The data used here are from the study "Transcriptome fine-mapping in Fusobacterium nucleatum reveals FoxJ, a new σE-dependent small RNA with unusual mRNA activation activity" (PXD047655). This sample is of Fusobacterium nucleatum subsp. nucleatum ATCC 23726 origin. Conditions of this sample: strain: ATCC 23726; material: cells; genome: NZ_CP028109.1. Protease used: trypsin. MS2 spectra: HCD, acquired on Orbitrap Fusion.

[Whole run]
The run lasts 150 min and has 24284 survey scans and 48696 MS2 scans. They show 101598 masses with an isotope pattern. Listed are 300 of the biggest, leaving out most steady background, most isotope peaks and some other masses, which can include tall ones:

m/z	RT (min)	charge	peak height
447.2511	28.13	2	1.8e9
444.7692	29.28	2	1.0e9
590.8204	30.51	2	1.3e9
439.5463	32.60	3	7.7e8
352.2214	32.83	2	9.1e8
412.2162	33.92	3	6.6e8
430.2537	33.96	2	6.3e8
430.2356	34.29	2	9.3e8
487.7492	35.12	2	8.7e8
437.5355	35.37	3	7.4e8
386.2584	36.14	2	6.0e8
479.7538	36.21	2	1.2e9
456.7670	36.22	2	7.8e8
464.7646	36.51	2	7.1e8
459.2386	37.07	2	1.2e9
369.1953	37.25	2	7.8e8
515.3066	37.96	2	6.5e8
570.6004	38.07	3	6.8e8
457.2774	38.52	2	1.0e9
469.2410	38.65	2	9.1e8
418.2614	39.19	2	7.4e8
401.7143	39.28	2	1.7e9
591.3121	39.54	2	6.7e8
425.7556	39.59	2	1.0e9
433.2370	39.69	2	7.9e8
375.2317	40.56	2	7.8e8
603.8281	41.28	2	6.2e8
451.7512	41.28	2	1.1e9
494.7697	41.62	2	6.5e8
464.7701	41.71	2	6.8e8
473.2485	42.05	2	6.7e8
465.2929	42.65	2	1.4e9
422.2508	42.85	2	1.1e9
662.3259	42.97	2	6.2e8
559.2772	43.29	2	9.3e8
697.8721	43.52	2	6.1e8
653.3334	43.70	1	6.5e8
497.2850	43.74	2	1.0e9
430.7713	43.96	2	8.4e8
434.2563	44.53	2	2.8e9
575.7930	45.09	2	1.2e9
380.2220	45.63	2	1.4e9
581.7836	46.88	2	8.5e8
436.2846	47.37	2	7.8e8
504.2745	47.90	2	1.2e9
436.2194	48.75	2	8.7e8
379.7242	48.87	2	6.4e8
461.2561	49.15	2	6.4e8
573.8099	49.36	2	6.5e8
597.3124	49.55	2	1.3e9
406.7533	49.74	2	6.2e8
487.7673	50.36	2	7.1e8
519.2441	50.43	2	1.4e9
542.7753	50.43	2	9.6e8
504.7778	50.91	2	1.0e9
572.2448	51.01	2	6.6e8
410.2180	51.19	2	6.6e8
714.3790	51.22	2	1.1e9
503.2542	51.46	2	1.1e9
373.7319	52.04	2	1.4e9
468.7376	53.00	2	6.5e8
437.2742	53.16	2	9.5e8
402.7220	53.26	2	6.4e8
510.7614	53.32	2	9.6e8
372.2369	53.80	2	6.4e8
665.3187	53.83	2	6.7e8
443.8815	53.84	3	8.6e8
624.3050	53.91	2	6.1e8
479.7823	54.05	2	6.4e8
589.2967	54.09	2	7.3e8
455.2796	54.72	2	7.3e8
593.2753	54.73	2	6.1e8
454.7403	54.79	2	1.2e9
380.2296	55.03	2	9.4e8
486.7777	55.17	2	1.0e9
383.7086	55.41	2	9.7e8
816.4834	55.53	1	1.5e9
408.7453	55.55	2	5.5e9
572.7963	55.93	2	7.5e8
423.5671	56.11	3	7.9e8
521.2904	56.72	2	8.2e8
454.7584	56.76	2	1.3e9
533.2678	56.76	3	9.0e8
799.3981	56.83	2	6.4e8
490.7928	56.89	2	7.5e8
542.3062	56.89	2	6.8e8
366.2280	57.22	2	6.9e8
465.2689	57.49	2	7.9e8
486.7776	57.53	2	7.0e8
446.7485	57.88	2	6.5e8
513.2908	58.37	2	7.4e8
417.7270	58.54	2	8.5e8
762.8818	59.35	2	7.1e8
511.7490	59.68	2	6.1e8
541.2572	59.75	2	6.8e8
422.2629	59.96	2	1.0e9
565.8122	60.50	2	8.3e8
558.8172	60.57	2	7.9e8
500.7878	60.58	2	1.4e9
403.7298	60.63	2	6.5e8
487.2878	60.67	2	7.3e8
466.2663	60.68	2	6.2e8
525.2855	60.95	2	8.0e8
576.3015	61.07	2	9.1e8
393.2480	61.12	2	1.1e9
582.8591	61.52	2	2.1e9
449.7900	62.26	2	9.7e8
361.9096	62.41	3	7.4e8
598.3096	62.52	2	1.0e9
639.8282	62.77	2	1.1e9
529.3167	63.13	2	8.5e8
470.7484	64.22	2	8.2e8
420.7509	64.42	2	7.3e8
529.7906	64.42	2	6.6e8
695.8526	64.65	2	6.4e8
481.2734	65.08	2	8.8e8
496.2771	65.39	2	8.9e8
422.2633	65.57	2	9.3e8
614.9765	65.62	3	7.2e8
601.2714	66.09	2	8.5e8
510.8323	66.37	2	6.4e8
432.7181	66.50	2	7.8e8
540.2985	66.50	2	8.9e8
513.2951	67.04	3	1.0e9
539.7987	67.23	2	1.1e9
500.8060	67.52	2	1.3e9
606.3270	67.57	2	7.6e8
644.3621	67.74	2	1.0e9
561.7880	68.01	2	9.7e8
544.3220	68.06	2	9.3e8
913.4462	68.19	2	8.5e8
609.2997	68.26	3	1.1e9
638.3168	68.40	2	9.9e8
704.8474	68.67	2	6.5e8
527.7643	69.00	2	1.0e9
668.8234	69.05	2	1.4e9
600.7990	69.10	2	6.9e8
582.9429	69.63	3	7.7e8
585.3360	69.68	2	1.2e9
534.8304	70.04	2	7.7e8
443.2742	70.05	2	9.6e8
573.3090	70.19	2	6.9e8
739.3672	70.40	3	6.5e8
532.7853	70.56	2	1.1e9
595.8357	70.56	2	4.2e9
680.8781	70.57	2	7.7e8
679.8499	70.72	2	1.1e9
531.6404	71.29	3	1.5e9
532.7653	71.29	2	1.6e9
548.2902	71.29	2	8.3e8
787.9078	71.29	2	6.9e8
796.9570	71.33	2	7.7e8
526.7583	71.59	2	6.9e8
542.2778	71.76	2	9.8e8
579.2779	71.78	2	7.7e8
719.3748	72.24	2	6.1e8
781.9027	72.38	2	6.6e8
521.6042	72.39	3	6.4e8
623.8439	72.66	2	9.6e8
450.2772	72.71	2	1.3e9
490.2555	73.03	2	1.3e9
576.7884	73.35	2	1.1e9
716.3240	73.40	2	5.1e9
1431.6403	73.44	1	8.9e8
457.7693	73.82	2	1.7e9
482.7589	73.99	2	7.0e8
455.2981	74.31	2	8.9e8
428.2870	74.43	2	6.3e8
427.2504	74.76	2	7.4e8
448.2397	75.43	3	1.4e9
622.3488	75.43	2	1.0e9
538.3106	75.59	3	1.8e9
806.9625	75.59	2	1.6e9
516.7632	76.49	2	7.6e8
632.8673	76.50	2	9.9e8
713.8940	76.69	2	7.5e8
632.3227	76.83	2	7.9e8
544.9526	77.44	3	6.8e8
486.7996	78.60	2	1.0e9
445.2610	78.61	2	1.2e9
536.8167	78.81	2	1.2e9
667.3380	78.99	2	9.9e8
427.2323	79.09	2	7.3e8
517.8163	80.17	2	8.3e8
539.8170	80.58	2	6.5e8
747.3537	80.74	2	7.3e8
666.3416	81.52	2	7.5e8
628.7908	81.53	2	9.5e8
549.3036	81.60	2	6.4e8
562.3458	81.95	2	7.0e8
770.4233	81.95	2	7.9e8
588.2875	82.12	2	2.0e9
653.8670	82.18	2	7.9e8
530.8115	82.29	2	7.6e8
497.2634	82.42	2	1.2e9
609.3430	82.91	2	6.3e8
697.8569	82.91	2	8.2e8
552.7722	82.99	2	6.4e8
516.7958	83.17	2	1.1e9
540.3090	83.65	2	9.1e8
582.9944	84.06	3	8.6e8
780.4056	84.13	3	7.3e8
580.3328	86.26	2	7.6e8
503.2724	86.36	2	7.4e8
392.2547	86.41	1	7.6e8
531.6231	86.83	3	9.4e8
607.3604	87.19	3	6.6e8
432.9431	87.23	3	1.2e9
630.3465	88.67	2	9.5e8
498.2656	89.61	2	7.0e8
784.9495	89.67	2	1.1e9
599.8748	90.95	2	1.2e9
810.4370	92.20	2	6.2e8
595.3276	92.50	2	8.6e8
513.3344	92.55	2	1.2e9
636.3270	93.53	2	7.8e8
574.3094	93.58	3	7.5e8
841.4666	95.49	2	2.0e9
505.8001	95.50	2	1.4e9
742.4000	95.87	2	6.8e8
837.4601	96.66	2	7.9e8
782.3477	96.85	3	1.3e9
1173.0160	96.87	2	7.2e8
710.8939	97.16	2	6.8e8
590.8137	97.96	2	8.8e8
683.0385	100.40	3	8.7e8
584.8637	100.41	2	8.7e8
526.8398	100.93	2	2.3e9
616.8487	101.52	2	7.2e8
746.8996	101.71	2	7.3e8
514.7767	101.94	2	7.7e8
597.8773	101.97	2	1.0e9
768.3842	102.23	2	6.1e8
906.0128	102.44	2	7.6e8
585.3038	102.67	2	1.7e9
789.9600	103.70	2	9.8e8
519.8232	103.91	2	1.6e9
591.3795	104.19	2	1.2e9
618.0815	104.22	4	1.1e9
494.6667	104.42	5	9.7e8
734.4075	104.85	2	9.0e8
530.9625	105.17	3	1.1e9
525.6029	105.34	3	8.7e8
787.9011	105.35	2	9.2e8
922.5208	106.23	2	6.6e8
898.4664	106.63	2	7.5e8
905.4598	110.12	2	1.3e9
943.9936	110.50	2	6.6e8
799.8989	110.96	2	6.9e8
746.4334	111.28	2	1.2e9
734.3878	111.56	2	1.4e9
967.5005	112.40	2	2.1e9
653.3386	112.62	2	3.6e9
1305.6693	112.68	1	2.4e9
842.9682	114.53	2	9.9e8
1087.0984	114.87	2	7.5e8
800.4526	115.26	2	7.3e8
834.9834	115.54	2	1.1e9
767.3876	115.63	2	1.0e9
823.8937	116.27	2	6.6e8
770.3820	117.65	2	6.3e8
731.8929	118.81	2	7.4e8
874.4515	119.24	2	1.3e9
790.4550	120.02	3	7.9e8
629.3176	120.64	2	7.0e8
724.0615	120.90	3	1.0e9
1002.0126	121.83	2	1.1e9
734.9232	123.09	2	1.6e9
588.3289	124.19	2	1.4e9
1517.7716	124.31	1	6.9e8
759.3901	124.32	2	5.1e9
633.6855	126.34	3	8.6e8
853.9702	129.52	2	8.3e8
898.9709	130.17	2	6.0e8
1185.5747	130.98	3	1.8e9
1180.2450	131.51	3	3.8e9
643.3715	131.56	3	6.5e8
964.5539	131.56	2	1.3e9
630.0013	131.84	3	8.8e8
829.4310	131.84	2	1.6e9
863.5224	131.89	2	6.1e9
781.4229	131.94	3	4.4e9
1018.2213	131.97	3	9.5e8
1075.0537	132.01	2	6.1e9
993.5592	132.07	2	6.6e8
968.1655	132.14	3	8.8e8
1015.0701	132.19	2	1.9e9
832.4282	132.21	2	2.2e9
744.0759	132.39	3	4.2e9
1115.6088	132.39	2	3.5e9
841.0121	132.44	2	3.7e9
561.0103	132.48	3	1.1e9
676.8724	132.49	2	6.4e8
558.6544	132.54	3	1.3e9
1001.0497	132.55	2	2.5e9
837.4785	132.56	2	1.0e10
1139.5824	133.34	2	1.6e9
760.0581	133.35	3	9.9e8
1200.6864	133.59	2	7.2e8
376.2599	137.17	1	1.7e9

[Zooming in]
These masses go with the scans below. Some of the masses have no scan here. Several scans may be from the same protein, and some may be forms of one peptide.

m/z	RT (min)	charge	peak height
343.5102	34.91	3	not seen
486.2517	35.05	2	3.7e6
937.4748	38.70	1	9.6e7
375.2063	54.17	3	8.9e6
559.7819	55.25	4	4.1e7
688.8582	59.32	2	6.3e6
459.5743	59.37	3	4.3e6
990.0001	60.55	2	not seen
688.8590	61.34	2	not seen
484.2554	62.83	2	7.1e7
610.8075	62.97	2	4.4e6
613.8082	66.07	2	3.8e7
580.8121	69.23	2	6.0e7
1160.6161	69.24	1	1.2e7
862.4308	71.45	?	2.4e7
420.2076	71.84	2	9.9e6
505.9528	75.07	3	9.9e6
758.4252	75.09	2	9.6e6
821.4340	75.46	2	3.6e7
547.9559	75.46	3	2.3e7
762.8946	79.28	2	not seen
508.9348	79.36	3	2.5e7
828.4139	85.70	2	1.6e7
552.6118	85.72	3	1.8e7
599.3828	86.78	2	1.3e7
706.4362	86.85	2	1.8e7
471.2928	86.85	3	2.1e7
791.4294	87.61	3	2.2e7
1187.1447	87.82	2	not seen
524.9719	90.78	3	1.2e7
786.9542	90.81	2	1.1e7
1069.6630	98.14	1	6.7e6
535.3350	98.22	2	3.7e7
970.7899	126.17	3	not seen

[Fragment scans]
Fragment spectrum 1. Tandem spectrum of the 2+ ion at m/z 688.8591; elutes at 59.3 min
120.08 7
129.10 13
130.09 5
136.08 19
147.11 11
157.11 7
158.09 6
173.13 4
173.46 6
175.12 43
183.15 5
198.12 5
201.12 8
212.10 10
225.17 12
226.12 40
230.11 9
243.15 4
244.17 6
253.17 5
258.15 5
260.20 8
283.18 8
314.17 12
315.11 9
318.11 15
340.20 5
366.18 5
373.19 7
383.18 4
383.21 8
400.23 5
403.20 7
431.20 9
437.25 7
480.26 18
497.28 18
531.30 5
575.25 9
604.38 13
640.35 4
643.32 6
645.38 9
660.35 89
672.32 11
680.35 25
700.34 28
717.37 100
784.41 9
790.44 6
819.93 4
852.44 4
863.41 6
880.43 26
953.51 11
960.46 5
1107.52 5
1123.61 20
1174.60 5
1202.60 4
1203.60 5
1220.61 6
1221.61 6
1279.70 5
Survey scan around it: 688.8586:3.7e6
Proposed peptides:
#1 RLFNADYPPQR	99%
Ions assigned: 120.08 [Imm-F], 136.08 [Imm-Y], 157.11 [y1-18], 158.09 [y1-17], 175.12 [y1], 198.12 [int. PQ-28], 226.12 [int. PQ], 253.17 [b2-17], 383.21 [y3-17], 400.23 [y3], 480.26 [y4-17], 497.28 [y4], 531.30 [b4], 643.32 [y5-17], 660.35 [y5], 680.35 [p-17^2], 700.34 [b6-17], 717.37 [b6], 852.44 [a7], 863.41 [b7-17], 880.43 [b7], 960.46 [y8], 1107.52 [y9], 1174.60 [a10], 1202.60 [b10], 1203.60 [b10+i], 1220.61 [y10], 1221.61 [y10+i]

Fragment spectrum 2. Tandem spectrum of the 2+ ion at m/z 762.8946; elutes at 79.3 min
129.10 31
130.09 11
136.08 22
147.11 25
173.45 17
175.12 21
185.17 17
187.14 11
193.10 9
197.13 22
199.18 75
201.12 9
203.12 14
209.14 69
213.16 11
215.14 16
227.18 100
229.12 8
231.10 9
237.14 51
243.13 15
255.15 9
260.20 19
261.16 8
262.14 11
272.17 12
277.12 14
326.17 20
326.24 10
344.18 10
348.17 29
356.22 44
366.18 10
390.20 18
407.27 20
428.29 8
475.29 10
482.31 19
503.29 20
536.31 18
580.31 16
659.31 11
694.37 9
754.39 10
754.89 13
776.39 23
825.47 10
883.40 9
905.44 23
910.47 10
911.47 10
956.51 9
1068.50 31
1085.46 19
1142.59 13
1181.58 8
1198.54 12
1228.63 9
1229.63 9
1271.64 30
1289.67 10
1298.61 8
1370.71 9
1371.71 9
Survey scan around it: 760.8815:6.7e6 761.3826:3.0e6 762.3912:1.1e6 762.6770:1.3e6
Proposed peptides:
#1 HVEWMFGRPIPR	90%
Ions assigned: 175.12 [y1], 209.14 [a2], 237.14 [b2], 255.15 [y2-17], 272.17 [y2], 348.17 [b3-18], 366.18 [b3], 482.31 [y4], 580.31 [y9^2], 694.37 [y11^2], 754.39 [p-17^2], 754.89 [p-17^2+i], 825.47 [y7-17], 956.51 [y8-17], 1142.59 [y9-17], 1271.64 [y10-17], 1370.71 [y11-17], 1371.71 [y11-17+i]

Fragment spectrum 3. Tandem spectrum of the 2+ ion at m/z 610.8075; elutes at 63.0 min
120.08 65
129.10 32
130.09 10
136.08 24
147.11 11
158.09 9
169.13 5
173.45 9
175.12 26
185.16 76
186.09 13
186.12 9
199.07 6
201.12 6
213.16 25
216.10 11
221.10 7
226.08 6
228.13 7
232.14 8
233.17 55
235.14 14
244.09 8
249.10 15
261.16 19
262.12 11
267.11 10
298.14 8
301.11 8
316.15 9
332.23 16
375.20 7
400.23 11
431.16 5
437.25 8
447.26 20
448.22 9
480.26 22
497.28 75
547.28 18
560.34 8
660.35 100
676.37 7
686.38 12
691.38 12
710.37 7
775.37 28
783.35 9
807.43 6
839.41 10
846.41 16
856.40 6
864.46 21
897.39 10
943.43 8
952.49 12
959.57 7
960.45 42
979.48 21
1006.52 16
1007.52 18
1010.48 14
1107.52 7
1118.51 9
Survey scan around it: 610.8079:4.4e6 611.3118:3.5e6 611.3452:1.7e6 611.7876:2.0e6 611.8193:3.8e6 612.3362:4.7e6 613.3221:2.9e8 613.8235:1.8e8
Compared with scan 1, this peptide measures about 156.10 Da lighter. Recurring here: scan 1's y1, y3, y4, y5, y8 and y9. Moved by the same mass: that scan's b4 to 375.20 (b3 here).
Proposed peptides:
#1 LFNADYPPQR	99%
Ions assigned: 120.08 [Imm-F], 136.08 [Imm-Y], 158.09 [y1-17], 175.12 [y1], 186.09 [int. NA], 233.17 [a2], 261.16 [b2], 262.12 [int. FN], 301.11 [int. NAD], 375.20 [b3], 400.23 [y3], 480.26 [y4-17], 497.28 [y4], 660.35 [y5], 775.37 [y6], 846.41 [y7], 943.43 [y8-17], 960.45 [y8], 1107.52 [y9]
Probable second peptide in the scan: NEDGFIVSEGR (2+, m/z 611.79): 232.14 [y2], 244.09 [b2], 448.22 [y4], 547.28 [y5], 807.43 [y7], 864.46 [y8], 979.48 [y9]

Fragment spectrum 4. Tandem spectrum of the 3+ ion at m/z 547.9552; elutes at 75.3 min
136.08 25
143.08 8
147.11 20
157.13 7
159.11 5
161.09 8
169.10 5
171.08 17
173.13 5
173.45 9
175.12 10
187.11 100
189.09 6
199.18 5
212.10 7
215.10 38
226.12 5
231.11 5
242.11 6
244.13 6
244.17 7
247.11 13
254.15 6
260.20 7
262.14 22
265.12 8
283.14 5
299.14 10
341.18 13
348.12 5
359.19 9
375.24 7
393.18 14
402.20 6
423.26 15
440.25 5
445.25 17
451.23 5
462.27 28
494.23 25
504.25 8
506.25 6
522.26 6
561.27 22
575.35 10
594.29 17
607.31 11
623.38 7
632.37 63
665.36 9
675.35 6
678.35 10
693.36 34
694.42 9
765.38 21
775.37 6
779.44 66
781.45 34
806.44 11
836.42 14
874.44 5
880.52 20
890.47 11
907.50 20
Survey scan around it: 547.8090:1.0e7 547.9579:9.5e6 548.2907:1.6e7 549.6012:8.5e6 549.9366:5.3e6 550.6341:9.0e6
Proposed peptides:
#1 KYTGSGVLASAITMDK	99%
Ions assigned: 136.08 [Imm-Y], 147.11 [y1], 244.13 [y2-18], 262.14 [y2], 348.12 [int. TMD], 393.18 [y3], 494.23 [y4], 594.29 [b6], 607.31 [y5], 665.36 [a7], 675.35 [b7-18], 678.35 [y6], 693.36 [b7], 765.38 [y7], 806.44 [b8], 836.42 [y8]

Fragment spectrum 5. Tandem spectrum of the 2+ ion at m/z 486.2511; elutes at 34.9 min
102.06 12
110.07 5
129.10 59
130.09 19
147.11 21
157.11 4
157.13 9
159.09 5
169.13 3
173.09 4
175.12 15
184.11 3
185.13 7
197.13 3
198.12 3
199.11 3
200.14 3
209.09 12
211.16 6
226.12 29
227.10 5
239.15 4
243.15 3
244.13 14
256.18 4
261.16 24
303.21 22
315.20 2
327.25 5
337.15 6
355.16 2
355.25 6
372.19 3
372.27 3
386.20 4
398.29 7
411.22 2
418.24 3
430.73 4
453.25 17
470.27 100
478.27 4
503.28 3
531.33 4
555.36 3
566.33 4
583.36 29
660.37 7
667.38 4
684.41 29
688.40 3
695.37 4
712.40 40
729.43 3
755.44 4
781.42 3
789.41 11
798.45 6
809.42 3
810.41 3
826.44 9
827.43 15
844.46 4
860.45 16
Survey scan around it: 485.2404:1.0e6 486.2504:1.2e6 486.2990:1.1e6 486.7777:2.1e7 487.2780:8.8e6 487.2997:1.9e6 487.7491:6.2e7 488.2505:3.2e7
Proposed peptides:
#1 GSVHEFPAK	90%
Ions assigned: 102.06 [Imm-E], 110.07 [Imm-H], 129.10 [y1-18], 130.09 [y1-17], 147.11 [y1], 200.14 [y2-18], 226.12 [b3-18], 244.13 [b3], 315.20 [y3], 809.42 [y7-18], 810.41 [y7-17], 827.43 [y7]

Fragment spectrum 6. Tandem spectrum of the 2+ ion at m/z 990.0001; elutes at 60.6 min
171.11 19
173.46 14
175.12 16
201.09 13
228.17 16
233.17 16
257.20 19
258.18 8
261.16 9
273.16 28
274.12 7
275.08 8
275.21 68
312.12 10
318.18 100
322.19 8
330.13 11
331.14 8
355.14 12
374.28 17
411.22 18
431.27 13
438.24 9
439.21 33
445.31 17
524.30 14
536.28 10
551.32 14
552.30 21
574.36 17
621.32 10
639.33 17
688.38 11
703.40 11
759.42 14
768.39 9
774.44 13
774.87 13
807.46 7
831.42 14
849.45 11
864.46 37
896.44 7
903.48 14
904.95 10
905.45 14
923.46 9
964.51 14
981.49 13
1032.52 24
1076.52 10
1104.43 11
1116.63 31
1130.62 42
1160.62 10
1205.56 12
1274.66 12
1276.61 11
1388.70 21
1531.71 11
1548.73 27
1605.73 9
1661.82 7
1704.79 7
Proposed peptides:
#1 GLFLC[Carbamidomethyl]NNKEEAEEAVKK	99%
Ions assigned: 171.11 [b2], 201.09 [int. EA], 228.17 [int. VK], 233.17 [int. LF-28], 257.20 [y2-18], 258.18 [y2-17], 261.16 [int. LF], 274.12 [int. LC[Carbamidomethyl]], 275.08 [int. C[Carbamidomethyl]N], 275.21 [y2], 312.12 [int. EEA-18], 318.18 [b3], 330.13 [int. EEA], 374.28 [y3], 431.27 [b4], 445.31 [y4], 574.36 [y5], 703.40 [y6], 774.44 [y7], 774.87 [y13^2], 831.42 [y14^2], 896.44 [y15-17^2], 903.48 [y8], 904.95 [y15^2], 905.45 [y15^2+i], 981.49 [p-17^2], 1032.52 [y9], 1076.52 [b9], 1160.62 [y10], 1205.56 [b10], 1274.66 [y11], 1276.61 [b11], 1388.70 [y12], 1531.71 [y13-17], 1548.73 [y13], 1605.73 [b14], 1661.82 [y14], 1704.79 [b15]

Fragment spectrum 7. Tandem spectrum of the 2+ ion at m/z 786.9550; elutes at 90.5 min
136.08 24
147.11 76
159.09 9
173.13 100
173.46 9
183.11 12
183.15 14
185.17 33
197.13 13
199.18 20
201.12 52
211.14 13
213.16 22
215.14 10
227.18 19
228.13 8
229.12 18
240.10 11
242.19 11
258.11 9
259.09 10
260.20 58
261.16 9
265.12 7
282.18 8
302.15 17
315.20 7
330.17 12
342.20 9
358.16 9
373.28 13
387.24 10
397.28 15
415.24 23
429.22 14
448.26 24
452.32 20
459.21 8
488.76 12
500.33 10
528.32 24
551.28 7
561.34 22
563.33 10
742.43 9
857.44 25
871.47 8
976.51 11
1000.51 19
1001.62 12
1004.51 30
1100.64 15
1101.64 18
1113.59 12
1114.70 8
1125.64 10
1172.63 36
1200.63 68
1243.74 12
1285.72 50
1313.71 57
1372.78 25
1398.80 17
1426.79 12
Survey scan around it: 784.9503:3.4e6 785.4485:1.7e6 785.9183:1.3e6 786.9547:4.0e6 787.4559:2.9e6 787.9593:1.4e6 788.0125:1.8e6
Proposed peptides:
#1 TVEEIERFPVIIK	99%
Ions assigned: 147.11 [y1], 173.13 [a2], 183.11 [b2-18], 185.17 [int. VI-28], 197.13 [int. PV], 199.18 [int. II-28], 201.12 [b2], 213.16 [int. VI], 227.18 [int. II], 229.12 [int. VE], 242.19 [y2-18], 259.09 [int. EE], 260.20 [y2], 330.17 [b3], 358.16 [int. VEE], 373.28 [y3], 429.22 [b7^2], 459.21 [b4], 551.28 [b9^2], 857.44 [b7], 976.51 [a8], 1001.62 [y8], 1004.51 [b8], 1114.70 [y9], 1172.63 [a10], 1200.63 [b10], 1243.74 [y10], 1285.72 [a11], 1313.71 [b11], 1372.78 [y11], 1398.80 [a12], 1426.79 [b12]

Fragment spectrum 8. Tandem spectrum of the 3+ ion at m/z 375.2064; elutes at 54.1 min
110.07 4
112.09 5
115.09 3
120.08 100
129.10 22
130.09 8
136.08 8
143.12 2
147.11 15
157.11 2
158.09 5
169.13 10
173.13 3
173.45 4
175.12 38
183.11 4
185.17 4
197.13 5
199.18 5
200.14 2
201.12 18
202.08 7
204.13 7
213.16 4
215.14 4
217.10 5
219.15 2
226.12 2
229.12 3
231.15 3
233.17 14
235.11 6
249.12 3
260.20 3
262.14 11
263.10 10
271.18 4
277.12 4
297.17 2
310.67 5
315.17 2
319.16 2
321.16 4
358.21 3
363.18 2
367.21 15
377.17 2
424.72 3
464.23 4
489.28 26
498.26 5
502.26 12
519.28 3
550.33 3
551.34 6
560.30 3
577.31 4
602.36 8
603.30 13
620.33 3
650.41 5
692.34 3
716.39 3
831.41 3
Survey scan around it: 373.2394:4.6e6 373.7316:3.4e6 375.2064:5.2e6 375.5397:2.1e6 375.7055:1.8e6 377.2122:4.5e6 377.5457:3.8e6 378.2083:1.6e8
Proposed peptides:
#1 KFDLTGMRR	99%
Ions assigned: 112.09 [Imm-R-17], 120.08 [Imm-F], 157.11 [y1-18], 158.09 [y1-17], 175.12 [y1], 197.13 [int. LT-18], 201.12 [int. DL-28], 215.14 [int. LT], 229.12 [int. DL], 235.11 [int. FD-28], 263.10 [int. FD], 310.67 [y5^2], 358.21 [y6-18^2], 367.21 [y6^2], 424.72 [y7^2], 498.26 [y8^2], 502.26 [y4-17], 519.28 [y4], 603.30 [y5-17], 620.33 [y5], 716.39 [y6-17], 831.41 [y7-17]

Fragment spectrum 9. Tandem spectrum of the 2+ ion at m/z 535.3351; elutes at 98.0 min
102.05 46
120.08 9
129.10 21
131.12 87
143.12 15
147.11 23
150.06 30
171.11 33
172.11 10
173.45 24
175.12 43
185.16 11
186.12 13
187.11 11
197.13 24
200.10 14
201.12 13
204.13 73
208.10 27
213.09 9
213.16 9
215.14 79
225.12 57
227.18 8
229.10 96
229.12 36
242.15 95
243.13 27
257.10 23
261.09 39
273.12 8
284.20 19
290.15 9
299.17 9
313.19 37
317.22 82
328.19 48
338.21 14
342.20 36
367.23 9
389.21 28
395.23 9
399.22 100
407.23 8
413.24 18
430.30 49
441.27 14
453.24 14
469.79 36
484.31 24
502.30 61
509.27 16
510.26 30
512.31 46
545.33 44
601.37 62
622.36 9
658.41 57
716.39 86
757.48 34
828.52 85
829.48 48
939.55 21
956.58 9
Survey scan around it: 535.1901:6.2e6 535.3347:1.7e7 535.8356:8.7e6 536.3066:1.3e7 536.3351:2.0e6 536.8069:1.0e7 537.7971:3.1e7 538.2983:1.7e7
Proposed peptides:
#1 IQAVLDILGK	99%
Ions assigned: 129.10 [y1-18], 147.11 [y1], 186.12 [y2-18], 187.11 [y2-17], 204.13 [y2], 225.12 [b2-17], 242.15 [b2], 284.20 [int. AVL], 299.17 [int. QAV], 313.19 [b3], 317.22 [y3], 328.19 [int. VLD], 342.20 [int. LDI], 395.23 [b4-17], 399.22 [int. AVLD], 430.30 [y4], 441.27 [int. VLDI], 469.79 [y9-18^2], 545.33 [y5], 622.36 [b6-18], 658.41 [y6], 757.48 [y7], 828.52 [y8], 939.55 [y9-17], 956.58 [y9]
Probable second peptide in the scan: ELLDVLVDR (2+, m/z 536.31): 175.12 [y1], 243.13 [b2], 290.15 [y2], 389.21 [y3], 502.30 [y4], 601.37 [y5], 716.39 [y6], 829.48 [y7]

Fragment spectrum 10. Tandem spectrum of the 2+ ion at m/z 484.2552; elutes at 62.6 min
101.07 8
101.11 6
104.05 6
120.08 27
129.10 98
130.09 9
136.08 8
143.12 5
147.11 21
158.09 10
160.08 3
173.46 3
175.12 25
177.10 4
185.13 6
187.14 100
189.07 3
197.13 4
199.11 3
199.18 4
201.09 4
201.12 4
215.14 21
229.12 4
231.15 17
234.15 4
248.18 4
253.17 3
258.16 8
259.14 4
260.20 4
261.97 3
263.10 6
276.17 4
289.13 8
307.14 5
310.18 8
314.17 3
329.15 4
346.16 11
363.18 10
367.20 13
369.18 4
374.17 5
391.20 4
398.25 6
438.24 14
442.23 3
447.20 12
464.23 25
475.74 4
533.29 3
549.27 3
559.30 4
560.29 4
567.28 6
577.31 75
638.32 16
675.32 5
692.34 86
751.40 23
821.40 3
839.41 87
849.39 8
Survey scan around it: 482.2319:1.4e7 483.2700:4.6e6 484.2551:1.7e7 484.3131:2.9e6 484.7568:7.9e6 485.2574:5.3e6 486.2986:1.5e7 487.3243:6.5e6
Against scan 8, the neutral mass is about 156.10 Da lighter. Shared peaks include that scan's y1. Moved by the same mass: that scan's y4 to 363.18 (y3 here), y5 to 464.23 (y4 here).
Proposed peptides:
#1 KFDLTGMR	99%
Ions assigned: 101.11 [a1], 104.05 [Imm-M], 120.08 [Imm-F], 158.09 [y1-17], 175.12 [y1], 187.14 [int. LT-28], 189.07 [int. GM], 197.13 [int. LT-18], 201.12 [int. DL-28], 215.14 [int. LT], 229.12 [int. DL], 248.18 [a2], 258.16 [b2-18], 259.14 [b2-17], 263.10 [int. FD], 276.17 [b2], 289.13 [y2-17], 346.16 [y3-17], 363.18 [y3], 374.17 [b3-17], 391.20 [b3], 447.20 [y4-17], 464.23 [y4], 475.74 [p-17^2], 559.30 [y5-18], 560.29 [y5-17], 577.31 [y5], 675.32 [y6-17], 692.34 [y6], 821.40 [y7-18], 839.41 [y7]

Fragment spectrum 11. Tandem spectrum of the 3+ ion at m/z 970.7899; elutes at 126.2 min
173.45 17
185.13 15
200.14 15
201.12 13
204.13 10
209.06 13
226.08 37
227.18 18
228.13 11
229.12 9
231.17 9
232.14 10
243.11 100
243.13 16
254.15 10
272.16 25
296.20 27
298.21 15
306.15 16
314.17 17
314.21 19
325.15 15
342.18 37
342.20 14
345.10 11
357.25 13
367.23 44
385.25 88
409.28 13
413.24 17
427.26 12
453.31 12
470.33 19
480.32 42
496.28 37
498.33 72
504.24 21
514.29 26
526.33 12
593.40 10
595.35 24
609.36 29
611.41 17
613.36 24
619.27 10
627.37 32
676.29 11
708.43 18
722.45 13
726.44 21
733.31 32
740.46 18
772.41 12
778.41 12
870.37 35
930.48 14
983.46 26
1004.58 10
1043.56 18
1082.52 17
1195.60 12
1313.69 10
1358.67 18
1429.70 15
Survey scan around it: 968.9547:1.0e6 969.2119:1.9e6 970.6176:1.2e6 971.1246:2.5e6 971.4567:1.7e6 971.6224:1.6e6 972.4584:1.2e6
Proposed peptides:
#1 NQVSAFVDNDYDLAYLVLHGGN[Deamidated]GENGK	95%
Ions assigned: 204.13 [y2], 226.08 [b2-17], 243.11 [b2], 306.15 [int. SAF], 325.15 [b3-17], 342.18 [b3], 345.10 [int. DND], 504.24 [y5], 619.27 [y6], 676.29 [y7], 733.31 [y8], 870.37 [y9], 983.46 [y10], 1082.52 [y11], 1195.60 [y12], 1358.67 [y13], 1429.70 [y14]

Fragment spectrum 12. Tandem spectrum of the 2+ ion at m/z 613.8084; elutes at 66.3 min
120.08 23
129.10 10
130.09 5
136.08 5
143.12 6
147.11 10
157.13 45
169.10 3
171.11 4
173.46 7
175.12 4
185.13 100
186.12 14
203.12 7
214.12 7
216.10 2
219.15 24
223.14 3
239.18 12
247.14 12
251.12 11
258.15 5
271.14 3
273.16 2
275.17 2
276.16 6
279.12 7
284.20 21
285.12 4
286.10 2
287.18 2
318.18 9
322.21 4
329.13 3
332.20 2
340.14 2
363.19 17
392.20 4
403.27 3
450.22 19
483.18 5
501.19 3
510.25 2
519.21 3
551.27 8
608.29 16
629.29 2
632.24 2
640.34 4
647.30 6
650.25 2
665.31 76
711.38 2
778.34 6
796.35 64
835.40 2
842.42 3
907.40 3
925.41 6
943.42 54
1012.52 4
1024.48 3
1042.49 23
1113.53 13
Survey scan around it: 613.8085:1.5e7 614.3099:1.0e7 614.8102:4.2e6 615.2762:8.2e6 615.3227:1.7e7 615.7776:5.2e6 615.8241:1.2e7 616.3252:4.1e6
Proposed peptides:
#1 IAVFMGGTSSEK	99%
Ions assigned: 120.08 [Imm-F], 129.10 [y1-18], 130.09 [y1-17], 143.12 [int. AV-28], 147.11 [y1], 157.13 [a2], 171.11 [int. AV], 185.13 [b2], 216.10 [int. GGT], 219.15 [int. VF-28], 247.14 [int. VF], 251.12 [int. FM-28], 258.15 [y2-18], 276.16 [y2], 279.12 [int. FM], 284.20 [b3], 318.18 [int. AVF], 363.19 [y3], 450.22 [y4], 551.27 [y5], 608.29 [y6], 647.30 [y7-18], 665.31 [y7], 778.34 [y8-18], 796.35 [y8], 925.41 [y9-18], 943.42 [y9], 1024.48 [y10-18], 1042.49 [y10], 1113.53 [y11]

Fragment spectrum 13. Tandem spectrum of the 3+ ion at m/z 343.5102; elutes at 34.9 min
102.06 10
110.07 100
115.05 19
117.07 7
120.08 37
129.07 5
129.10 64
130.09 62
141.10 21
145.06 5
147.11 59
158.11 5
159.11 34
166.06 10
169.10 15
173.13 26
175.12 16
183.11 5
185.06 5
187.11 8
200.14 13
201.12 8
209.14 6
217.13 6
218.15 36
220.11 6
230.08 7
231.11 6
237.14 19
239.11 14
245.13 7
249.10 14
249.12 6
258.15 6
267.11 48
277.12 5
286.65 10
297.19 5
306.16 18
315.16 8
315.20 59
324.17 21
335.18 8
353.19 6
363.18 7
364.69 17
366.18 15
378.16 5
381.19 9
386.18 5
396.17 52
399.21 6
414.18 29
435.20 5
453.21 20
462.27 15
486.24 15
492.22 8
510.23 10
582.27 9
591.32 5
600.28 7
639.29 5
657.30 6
Proposed peptides:
#1 GGSVHEFPAK	99%
Ions assigned: 102.06 [Imm-E], 110.07 [Imm-H], 115.05 [b2], 120.08 [Imm-F], 129.10 [y1-18], 130.09 [y1-17], 147.11 [y1], 158.11 [y3^2], 200.14 [y2-18], 201.12 [y2-17], 218.15 [y2], 297.19 [y3-18], 306.16 [int. SVH-18], 315.20 [y3], 324.17 [int. SVH], 364.69 [y6^2], 366.18 [int. VHE], 381.19 [int. GSVH], 396.17 [int. HEF-18], 414.18 [int. HEF], 453.21 [int. SVHE], 462.27 [y4], 591.32 [y5]

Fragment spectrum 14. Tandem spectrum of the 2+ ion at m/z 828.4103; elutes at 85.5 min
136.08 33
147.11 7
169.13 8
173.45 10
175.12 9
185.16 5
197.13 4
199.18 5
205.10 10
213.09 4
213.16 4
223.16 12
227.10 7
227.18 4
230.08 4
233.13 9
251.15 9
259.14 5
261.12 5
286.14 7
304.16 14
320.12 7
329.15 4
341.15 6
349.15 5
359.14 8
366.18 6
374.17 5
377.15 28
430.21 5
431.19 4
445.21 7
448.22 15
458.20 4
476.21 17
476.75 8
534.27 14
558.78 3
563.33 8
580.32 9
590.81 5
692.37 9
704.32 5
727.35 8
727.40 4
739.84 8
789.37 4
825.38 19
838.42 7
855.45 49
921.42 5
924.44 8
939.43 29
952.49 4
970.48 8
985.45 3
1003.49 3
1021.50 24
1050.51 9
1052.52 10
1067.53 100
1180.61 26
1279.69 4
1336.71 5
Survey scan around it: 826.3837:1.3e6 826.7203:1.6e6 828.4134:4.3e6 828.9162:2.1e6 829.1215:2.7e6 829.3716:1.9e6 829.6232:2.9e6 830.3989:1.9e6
Proposed peptides:
#1 GDFGVLPDQFGYGRK	98%
Ions assigned: 136.08 [Imm-Y], 147.11 [y1], 185.16 [int. VL-28], 205.10 [int. FG], 213.09 [int. PD], 213.16 [int. VL], 304.16 [int. FGV], 320.12 [b3], 341.15 [int. PDQ], 349.15 [a4], 359.14 [b4-18], 377.15 [b4], 448.22 [a5], 458.20 [b5-18], 476.21 [b5], 534.27 [y9^2], 580.32 [y5], 590.81 [y10^2], 727.40 [y6], 838.42 [y7-17], 855.45 [y7], 970.48 [y8], 1050.51 [y9-17], 1067.53 [y9], 1180.61 [y10], 1279.69 [y11], 1336.71 [y12]

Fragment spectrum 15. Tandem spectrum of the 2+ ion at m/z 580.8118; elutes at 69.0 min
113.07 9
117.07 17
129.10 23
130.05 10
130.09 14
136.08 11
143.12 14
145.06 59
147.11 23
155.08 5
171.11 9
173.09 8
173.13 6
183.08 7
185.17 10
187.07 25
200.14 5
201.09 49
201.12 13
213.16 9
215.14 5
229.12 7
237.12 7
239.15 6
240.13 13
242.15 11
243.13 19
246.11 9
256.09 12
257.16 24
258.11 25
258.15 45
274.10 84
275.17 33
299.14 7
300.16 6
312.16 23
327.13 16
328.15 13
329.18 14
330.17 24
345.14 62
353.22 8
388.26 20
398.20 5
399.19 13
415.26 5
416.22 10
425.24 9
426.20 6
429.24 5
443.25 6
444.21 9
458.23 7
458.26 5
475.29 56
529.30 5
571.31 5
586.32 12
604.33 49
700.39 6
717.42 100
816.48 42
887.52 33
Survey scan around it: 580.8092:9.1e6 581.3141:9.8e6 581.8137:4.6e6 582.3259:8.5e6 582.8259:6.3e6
Proposed peptides:
#1 SGEAVLESLQK	99%
Ions assigned: 117.07 [a2], 129.10 [y1-18], 130.09 [y1-17], 143.12 [int. AV-28], 145.06 [b2], 147.11 [y1], 171.11 [int. AV], 173.09 [int. EA-28], 173.13 [int. SL-28], 183.08 [int. EA-18], 185.17 [int. VL-28], 187.07 [int. GE], 201.09 [int. EA], 201.12 [int. SL], 213.16 [int. VL], 215.14 [int. LE-28], 242.15 [int. LQ], 243.13 [int. LE], 246.11 [a3], 256.09 [b3-18], 257.16 [y2-18], 258.11 [int. GEA], 258.15 [y2-17], 274.10 [b3], 275.17 [y2], 300.16 [int. EAV], 312.16 [int. LES-18], 327.13 [b4-18], 329.18 [int. SLQ], 330.17 [int. LES], 345.14 [b4], 388.26 [y3], 416.22 [a5], 426.20 [b5-18], 429.24 [int. VLES], 443.25 [int. LESL], 444.21 [b5], 458.23 [int. ESLQ], 458.26 [y4-17], 475.29 [y4], 586.32 [y5-18], 604.33 [y5], 700.39 [y6-17], 717.42 [y6], 816.48 [y7], 887.52 [y8]

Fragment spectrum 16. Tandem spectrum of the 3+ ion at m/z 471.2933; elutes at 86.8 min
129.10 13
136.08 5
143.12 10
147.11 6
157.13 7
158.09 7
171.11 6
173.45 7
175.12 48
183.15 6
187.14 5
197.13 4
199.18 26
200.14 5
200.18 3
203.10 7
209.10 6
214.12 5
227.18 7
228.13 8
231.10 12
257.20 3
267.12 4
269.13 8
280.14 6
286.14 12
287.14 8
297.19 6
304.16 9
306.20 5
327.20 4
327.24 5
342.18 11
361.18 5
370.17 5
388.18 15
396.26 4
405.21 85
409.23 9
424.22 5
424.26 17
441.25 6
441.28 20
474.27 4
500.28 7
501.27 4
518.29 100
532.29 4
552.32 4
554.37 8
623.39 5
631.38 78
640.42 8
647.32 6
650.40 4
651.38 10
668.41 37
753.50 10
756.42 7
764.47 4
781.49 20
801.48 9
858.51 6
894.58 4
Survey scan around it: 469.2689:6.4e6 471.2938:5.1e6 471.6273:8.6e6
Proposed peptides:
#1 KVVNLGGILITER	99%
Ions assigned: 143.12 [int. LG-28], 158.09 [y1-17], 171.11 [int. LG], 175.12 [y1], 199.18 [int. IL-28], 200.14 [int. NL-28], 200.18 [a2], 203.10 [int. TE-28], 214.12 [int. VN], 227.18 [int. IL], 228.13 [int. NL], 231.10 [int. TE], 287.14 [y2-17], 297.19 [b6-18^2], 304.16 [y2], 306.20 [b6^2], 327.20 [int. VNL], 327.24 [b3], 342.18 [int. NLGG], 388.18 [y3-17], 405.21 [y3], 424.26 [b4-17], 441.28 [b4], 500.28 [y4-18], 501.27 [y4-17], 518.29 [y4], 554.37 [b5], 631.38 [y5], 640.42 [a7], 650.40 [b7-18], 651.38 [b7-17], 668.41 [b7], 753.50 [a8], 764.47 [b8-17], 781.49 [b8], 801.48 [y7], 858.51 [y8], 894.58 [b9]

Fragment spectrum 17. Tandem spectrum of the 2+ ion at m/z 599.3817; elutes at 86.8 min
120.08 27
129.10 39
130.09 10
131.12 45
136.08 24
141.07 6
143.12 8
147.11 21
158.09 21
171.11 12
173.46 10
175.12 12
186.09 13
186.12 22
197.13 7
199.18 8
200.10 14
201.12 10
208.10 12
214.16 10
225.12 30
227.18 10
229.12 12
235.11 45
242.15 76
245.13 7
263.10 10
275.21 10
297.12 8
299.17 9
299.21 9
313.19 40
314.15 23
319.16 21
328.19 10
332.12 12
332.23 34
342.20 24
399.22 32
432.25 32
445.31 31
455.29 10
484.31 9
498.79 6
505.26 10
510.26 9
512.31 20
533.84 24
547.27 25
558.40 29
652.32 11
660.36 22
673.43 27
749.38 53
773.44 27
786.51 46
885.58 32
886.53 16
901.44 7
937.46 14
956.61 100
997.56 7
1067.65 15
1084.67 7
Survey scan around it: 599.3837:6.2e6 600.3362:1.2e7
Compared with scan 9, the neutral mass is about 128.09 Da heavier. Recurring here: scan 9's b2, b3 and y1. Shifted by that mass: that scan's y2 to 332.23 (y3 here), y3 to 445.31 (y4 here), y4 to 558.40 (y5 here), y5 to 673.43 (y6 here), y6 to 786.51 (y7 here).
Proposed peptides:
#1 IQAVLDILGKK	99%
Ions assigned: 129.10 [y1-18], 130.09 [y1-17], 143.12 [int. AV-28], 147.11 [y1], 171.11 [int. AV], 186.12 [int. GK], 199.18 [int. IL-28], 200.10 [int. QA], 201.12 [int. LD-28], 214.16 [a2], 225.12 [b2-17], 227.18 [int. IL], 229.12 [int. LD], 242.15 [b2], 275.21 [y2], 299.17 [int. QAV], 299.21 [int. LGK], 313.19 [b3], 328.19 [int. VLD], 332.23 [y3], 342.20 [int. LDI], 399.22 [int. AVLD], 445.31 [y4], 455.29 [int. LDIL], 533.84 [y10-18^2], 558.40 [y5], 673.43 [y6], 786.51 [y7], 885.58 [y8], 956.61 [y9], 1067.65 [y10-17], 1084.67 [y10]
Probable second peptide in the scan: NAQLLIDIGDK (2+, m/z 600.34): 186.09 [b2], 314.15 [b3], 319.16 [y3], 432.25 [y4], 547.27 [y5], 660.36 [y6], 773.44 [y7], 886.53 [y8]

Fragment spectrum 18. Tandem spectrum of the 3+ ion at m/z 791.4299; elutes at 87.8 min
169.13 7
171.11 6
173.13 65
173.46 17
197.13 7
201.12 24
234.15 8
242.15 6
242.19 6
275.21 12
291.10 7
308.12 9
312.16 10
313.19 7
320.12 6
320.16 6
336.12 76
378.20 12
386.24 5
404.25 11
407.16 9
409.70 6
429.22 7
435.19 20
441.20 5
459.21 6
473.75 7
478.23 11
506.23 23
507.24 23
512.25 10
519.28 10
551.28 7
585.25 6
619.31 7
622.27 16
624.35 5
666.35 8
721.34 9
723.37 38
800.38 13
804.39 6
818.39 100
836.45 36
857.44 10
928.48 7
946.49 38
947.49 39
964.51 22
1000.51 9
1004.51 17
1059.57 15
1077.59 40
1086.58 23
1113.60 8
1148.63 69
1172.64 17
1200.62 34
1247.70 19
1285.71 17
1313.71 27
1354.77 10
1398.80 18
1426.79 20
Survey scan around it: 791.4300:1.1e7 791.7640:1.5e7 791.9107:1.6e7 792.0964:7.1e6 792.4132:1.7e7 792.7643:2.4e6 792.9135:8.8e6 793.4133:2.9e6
Compared with scan 7, the neutral mass is about 799.37 Da heavier. Recurring here: scan 7's b4, b7, b7^2, b8, b9^2, b10, b11 and b12. Moved by the same mass: scan 7's y1 to 946.49 (y9 here), y2 to 1059.57 (y10 here).
Proposed peptides:
#1 TVEEIERFPVIIKPVDEGSSK	99%
Ions assigned: 169.13 [int. PV-28], 173.13 [a2], 197.13 [int. PV], 201.12 [b2], 234.15 [y2], 242.19 [int. IK], 312.16 [b3-18], 378.20 [y4], 409.70 [y8^2], 429.22 [b7^2], 441.20 [b4-18], 459.21 [b4], 473.75 [y9^2], 507.24 [y5], 551.28 [b9^2], 585.25 [int. PVDEGS], 622.27 [y6], 721.34 [y7], 800.38 [y8-18], 818.39 [y8], 857.44 [b7], 928.48 [y9-18], 946.49 [y9], 947.49 [y9+i], 1004.51 [b8], 1059.57 [y10], 1086.58 [y19^2], 1113.60 [b20^2], 1172.64 [a10], 1200.62 [b10], 1285.71 [a11], 1313.71 [b11], 1398.80 [a12], 1426.79 [b12]
Probable second peptide in the scan: DGYVALQLGFDEKK (2+, m/z 791.91): 275.21 [y2], 336.12 [b3], 404.25 [y3], 435.19 [b4], 506.23 [b5], 519.28 [y4], 619.31 [b6], 666.35 [y5], 723.37 [y6], 836.45 [y7], 964.51 [y8], 1077.59 [y9], 1148.63 [y10], 1247.70 [y11]

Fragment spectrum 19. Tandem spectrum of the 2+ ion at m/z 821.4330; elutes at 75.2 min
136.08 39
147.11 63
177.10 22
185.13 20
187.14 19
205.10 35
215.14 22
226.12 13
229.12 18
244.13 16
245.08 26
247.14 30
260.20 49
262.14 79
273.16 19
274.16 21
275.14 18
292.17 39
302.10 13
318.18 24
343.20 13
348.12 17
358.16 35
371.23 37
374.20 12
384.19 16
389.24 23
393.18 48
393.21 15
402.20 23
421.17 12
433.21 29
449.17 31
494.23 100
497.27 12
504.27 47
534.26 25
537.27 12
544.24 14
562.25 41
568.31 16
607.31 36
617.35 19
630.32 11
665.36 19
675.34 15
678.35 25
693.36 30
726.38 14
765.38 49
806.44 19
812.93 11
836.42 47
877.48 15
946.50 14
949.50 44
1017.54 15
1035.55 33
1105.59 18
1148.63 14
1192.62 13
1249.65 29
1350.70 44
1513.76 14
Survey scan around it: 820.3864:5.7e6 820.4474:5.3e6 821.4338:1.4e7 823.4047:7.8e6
The same neutral mass as scan 4, at another charge and at about the same time. The peaks in common include scan 4's y1, y2, y3, y4, y5, y6, y7 and y8.
Proposed peptides:
#1 KYTGSGVLASAITMDK	99%
Ions assigned: 136.08 [Imm-Y], 147.11 [y1], 185.13 [int. LA], 187.14 [int. IT-28], 215.14 [int. IT], 244.13 [y2-18], 262.14 [y2], 274.16 [b2-18], 275.14 [b2-17], 292.17 [b2], 343.20 [int. LASA], 348.12 [int. TMD], 371.23 [int. VLAS], 393.18 [y3], 393.21 [b3], 433.21 [b4-17], 494.23 [y4], 537.27 [b5], 607.31 [y5], 665.36 [a7], 675.34 [b7-18], 678.35 [y6], 693.36 [b7], 765.38 [y7], 806.44 [b8], 836.42 [y8], 877.48 [b9], 946.50 [b10-18], 949.50 [y9], 1017.54 [b11-18], 1035.55 [b11], 1105.59 [y11], 1148.63 [b12], 1192.62 [y12], 1249.65 [y13], 1350.70 [y14], 1513.76 [y15]

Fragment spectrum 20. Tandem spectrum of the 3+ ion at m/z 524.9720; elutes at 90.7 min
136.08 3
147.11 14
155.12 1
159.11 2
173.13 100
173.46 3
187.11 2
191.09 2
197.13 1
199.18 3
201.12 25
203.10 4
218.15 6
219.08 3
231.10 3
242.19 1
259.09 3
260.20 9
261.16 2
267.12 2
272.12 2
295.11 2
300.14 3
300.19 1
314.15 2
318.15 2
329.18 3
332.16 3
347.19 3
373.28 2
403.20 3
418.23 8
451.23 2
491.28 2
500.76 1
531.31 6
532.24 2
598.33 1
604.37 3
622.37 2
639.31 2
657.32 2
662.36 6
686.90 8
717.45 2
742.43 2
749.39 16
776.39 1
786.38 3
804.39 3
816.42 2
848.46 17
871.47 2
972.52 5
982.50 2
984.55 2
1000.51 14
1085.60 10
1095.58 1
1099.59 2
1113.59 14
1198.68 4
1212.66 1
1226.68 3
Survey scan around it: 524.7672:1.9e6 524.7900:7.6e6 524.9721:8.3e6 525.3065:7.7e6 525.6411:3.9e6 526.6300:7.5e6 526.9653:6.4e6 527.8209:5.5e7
The same neutral mass as scan 7, at another charge and at about the same time. Shared peaks include that scan's b2, y1, y2 and y3.
Proposed peptides:
#1 TVEEIERFPVIIK	70%
Ions assigned: 147.11 [y1], 173.13 [a2], 197.13 [int. PV], 201.12 [b2], 231.10 [int. EE-28], 242.19 [y2-18], 259.09 [int. EE], 260.20 [y2], 373.28 [y3], 622.37 [y10^2], 686.90 [y11^2]

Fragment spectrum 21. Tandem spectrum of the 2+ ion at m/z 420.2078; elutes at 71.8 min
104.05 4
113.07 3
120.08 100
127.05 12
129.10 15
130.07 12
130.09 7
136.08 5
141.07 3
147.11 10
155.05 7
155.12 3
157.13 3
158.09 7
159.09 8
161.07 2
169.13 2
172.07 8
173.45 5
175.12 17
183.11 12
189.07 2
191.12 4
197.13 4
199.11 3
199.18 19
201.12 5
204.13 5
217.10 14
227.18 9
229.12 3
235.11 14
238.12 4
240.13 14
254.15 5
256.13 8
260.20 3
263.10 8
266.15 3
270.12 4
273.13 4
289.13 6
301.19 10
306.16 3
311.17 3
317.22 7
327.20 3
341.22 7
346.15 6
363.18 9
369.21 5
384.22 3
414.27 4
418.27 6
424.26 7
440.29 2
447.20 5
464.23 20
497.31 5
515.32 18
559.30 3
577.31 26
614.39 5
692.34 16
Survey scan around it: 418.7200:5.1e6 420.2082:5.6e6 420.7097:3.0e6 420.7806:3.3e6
Compared with scan 10, the neutral mass is about 128.09 Da lighter. Recurring here: that scan's y1, y3, y4, y5 and y6. Shifted by that mass: scan 10's b3 to 263.10 (b2 here).
Proposed peptides:
#1 FDLTGMR	99%
Ions assigned: 104.05 [Imm-M], 120.08 [Imm-F], 158.09 [y1-17], 161.07 [int. GM-28], 175.12 [y1], 189.07 [int. GM], 201.12 [int. DL-28], 229.12 [int. DL], 235.11 [a2], 263.10 [b2], 289.13 [y2-17], 306.16 [y2], 346.15 [y3-17], 363.18 [y3], 447.20 [y4-17], 464.23 [y4], 559.30 [y5-18], 577.31 [y5], 692.34 [y6]

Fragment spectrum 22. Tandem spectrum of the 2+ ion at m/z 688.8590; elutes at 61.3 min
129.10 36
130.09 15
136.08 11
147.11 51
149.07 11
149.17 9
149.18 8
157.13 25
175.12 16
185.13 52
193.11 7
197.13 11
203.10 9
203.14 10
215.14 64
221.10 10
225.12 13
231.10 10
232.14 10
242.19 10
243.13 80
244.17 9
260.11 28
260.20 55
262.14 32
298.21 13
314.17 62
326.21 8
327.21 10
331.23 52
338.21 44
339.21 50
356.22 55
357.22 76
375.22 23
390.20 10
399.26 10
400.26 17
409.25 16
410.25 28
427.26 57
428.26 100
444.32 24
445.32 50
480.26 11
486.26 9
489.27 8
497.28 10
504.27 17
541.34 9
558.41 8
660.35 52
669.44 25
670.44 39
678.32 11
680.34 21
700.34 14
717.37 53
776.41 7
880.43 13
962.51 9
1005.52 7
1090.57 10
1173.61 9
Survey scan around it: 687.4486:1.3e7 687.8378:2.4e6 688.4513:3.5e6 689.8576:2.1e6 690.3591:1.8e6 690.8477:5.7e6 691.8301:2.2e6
The same precursor as scan 1, but 2 min later. Shared peaks include scan 1's b6, b7, y1, y4 and y5.
Proposed peptides:
#1 RLFNADYPPQR	90%
Ions assigned: 136.08 [Imm-Y], 175.12 [y1], 480.26 [y4-17], 497.28 [y4], 660.35 [y5], 680.34 [p-17^2], 700.34 [b6-17], 717.37 [b6], 880.43 [b7]
Probable second peptide in the scan: MQITQSSIVNEK (2+, m/z 689.36): 147.11 [y1], 260.11 [b2], 390.20 [y3], 489.27 [y4], 776.41 [y7], 1005.52 [y9]

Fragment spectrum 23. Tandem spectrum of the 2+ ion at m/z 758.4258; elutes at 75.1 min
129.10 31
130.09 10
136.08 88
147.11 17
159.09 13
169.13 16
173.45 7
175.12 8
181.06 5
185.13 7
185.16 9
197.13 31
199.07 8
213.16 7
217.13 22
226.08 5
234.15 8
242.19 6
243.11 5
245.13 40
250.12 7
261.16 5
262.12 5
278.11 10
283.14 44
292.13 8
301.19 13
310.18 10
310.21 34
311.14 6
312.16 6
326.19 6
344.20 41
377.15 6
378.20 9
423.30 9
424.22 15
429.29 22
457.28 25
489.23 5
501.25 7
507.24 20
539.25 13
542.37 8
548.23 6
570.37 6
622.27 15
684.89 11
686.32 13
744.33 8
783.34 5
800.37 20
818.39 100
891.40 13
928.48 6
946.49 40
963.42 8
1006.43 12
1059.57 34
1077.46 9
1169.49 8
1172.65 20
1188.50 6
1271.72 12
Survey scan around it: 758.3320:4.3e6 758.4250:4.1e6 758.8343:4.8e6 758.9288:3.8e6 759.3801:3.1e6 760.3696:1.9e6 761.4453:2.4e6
Against scan 18, the neutral mass is about 856.43 Da lighter. Recurring here: scan 18's y2, y4, y5, y6, y8, y9 and y10. Moved by the same mass: scan 18's b10 to 344.20 (b3 here), b11 to 457.28 (b4 here), b12 to 570.37 (b5 here).
Proposed peptides:
#1 FPVIIKPVDEGSSK	99%
Ions assigned: 129.10 [y1-18], 130.09 [y1-17], 147.11 [y1], 169.13 [int. PV-28], 185.16 [int. VI-28], 197.13 [int. PV], 213.16 [int. VI], 217.13 [a2], 234.15 [y2], 242.19 [int. IK], 245.13 [b2], 310.21 [int. PVI], 312.16 [int. PVD], 326.19 [b3-18], 344.20 [b3], 378.20 [y4], 423.30 [int. PVII], 429.29 [a4], 457.28 [b4], 489.23 [y5-18], 507.24 [y5], 542.37 [a5], 570.37 [b5], 622.27 [y6], 684.89 [y13^2], 818.39 [y8], 928.48 [y9-18], 946.49 [y9], 1059.57 [y10], 1172.65 [y11], 1271.72 [y12]
Probable second peptide in the scan: FYQNYNFDNYK (2+, m/z 758.33): 310.18 [y2], 311.14 [b2], 424.22 [y3], 539.25 [y4], 686.32 [y5], 963.42 [y7], 1077.46 [y8]

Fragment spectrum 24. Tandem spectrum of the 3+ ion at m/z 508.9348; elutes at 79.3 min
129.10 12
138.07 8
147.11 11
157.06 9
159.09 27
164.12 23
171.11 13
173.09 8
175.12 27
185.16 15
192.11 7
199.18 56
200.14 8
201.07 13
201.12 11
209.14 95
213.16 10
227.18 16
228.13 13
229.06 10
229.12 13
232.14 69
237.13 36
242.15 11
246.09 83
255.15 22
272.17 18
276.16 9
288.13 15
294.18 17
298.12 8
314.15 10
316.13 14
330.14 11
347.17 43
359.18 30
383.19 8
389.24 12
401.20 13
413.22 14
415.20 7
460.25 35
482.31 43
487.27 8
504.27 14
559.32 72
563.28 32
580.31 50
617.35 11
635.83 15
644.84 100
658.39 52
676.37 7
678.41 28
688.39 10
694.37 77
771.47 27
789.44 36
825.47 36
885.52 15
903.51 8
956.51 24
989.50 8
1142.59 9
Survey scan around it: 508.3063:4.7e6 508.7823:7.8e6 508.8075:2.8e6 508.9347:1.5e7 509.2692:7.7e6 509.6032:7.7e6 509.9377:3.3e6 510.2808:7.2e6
The same neutral mass as scan 2, in a different charge state and at about the same time. Shared peaks include scan 2's b2, y1, y2, y4, y9^2 and y11^2.
Proposed peptides:
#1 HVEWMFGRPIPR	99%
Ions assigned: 159.09 [Imm-W], 175.12 [y1], 209.14 [a2], 237.13 [b2], 255.15 [y2-17], 272.17 [y2], 415.20 [int. VEW], 482.31 [y4], 487.27 [y8^2], 580.31 [y9^2], 635.83 [y10-18^2], 644.84 [y10^2], 678.41 [y6-17], 694.37 [y11^2], 825.47 [y7-17], 956.51 [y8-17], 1142.59 [y9-17]

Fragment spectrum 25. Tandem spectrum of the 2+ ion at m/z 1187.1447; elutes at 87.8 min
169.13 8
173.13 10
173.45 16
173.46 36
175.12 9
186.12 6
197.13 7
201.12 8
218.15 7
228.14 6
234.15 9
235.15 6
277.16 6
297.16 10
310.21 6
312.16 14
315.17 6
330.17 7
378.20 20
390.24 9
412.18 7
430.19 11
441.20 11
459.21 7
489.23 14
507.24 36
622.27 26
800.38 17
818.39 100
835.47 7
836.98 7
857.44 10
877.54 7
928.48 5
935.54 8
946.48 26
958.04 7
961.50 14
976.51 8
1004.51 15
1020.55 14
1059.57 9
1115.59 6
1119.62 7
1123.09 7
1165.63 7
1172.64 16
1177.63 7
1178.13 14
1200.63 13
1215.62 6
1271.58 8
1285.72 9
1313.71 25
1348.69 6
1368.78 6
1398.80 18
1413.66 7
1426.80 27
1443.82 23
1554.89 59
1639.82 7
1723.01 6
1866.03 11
Proposed peptides:
#1 TVEEIERFPVIIKPVDEGSSK via the M+1 peak	99%
Ions assigned: 169.13 [int. PV-28], 173.13 [a2], 197.13 [int. PV], 201.12 [b2], 234.15 [y2], 310.21 [int. PVI], 312.16 [b3-18], 330.17 [b3], 378.20 [y4], 441.20 [b4-18], 459.21 [b4], 489.23 [y5-18], 507.24 [y5], 622.27 [y6], 800.38 [y8-18], 818.39 [y8], 857.44 [b7], 928.48 [y9-18], 946.48 [y9], 976.51 [a8], 1004.51 [b8], 1059.57 [y10], 1172.64 [a10], 1177.63 [p-18^2], 1178.13 [p-17^2], 1200.63 [b10], 1285.72 [a11], 1313.71 [b11], 1368.78 [y13], 1398.80 [a12], 1426.80 [b12], 1554.89 [b13], 1866.03 [b16]

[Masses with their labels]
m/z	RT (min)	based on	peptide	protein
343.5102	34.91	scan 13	GGSVHEFPAK	ddl
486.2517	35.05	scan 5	GSVHEFPAK	ddl
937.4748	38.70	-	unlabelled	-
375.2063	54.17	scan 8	KFDLTGMRR	Uncharacterized protein (D5RAL0)
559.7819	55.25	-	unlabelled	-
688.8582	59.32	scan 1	RLFNADYPPQR	Uncharacterized protein (D5RAL0)
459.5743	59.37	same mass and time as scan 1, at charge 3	RLFNADYPPQR	Uncharacterized protein (D5RAL0)
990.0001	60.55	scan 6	GLFLC[Carbamidomethyl]NNKEEAEEAVKK	ddl
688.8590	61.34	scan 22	RLFNADYPPQR	Uncharacterized protein (D5RAL0)
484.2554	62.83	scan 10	KFDLTGMR	Uncharacterized protein (D5RAL0)
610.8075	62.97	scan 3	LFNADYPPQR	Uncharacterized protein (D5RAL0)
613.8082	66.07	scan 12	IAVFMGGTSSEK	ddl
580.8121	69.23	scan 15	SGEAVLESLQK	ddl
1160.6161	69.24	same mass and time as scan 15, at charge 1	SGEAVLESLQK	ddl
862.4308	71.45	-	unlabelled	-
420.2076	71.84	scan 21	FDLTGMR	Uncharacterized protein (D5RAL0)
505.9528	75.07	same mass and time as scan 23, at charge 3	FPVIIKPVDEGSSK	ddl
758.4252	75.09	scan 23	FPVIIKPVDEGSSK	ddl
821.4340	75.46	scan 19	KYTGSGVLASAITMDK	ddl
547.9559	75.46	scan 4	KYTGSGVLASAITMDK	ddl
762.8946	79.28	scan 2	HVEWMFGRPIPR	Uncharacterized protein (D5RAL0)
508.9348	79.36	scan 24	HVEWMFGRPIPR	Uncharacterized protein (D5RAL0)
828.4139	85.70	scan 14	GDFGVLPDQFGYGRK	Uncharacterized protein (D5RAL0)
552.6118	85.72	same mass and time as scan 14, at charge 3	GDFGVLPDQFGYGRK	Uncharacterized protein (D5RAL0)
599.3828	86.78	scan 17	IQAVLDILGKK	ddl
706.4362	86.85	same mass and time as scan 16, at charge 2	KVVNLGGILITER	Uncharacterized protein (D5RAL0)
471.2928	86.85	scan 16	KVVNLGGILITER	Uncharacterized protein (D5RAL0)
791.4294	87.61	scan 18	TVEEIERFPVIIKPVDEGSSK	a variant or close relative of ddl
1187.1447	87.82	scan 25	TVEEIERFPVIIKPVDEGSSK via the M+1 peak	a variant or close relative of ddl
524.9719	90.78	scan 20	TVEEIERFPVIIK (uncertain)	a variant or close relative of ddl, if the peptide is right
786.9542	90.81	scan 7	TVEEIERFPVIIK	a variant or close relative of ddl
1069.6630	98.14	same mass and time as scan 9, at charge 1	IQAVLDILGK	ddl
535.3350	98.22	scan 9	IQAVLDILGK	ddl
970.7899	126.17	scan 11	NQVSAFVDNDYDLAYLVLHGGN[Deamidated]GENGK	ddl

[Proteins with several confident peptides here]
- Scans 1, 2, 3, 8, 10, 14, 16, 21, 22 and 24: 8 peptides of Uncharacterized protein (HMPREF0397_0245, D5RAL0). These scans cover residues 73-99, 122-132 and 201-221 of its 236 residues.
- Scans 4, 5, 6, 7, 9, 11, 12, 13, 15, 17, 18, 19, 23 and 25: 12 peptides of D-alanine--D-alanine ligase (ddl, Q8RDQ4) or of its close relatives. Scan 20 may belong here too.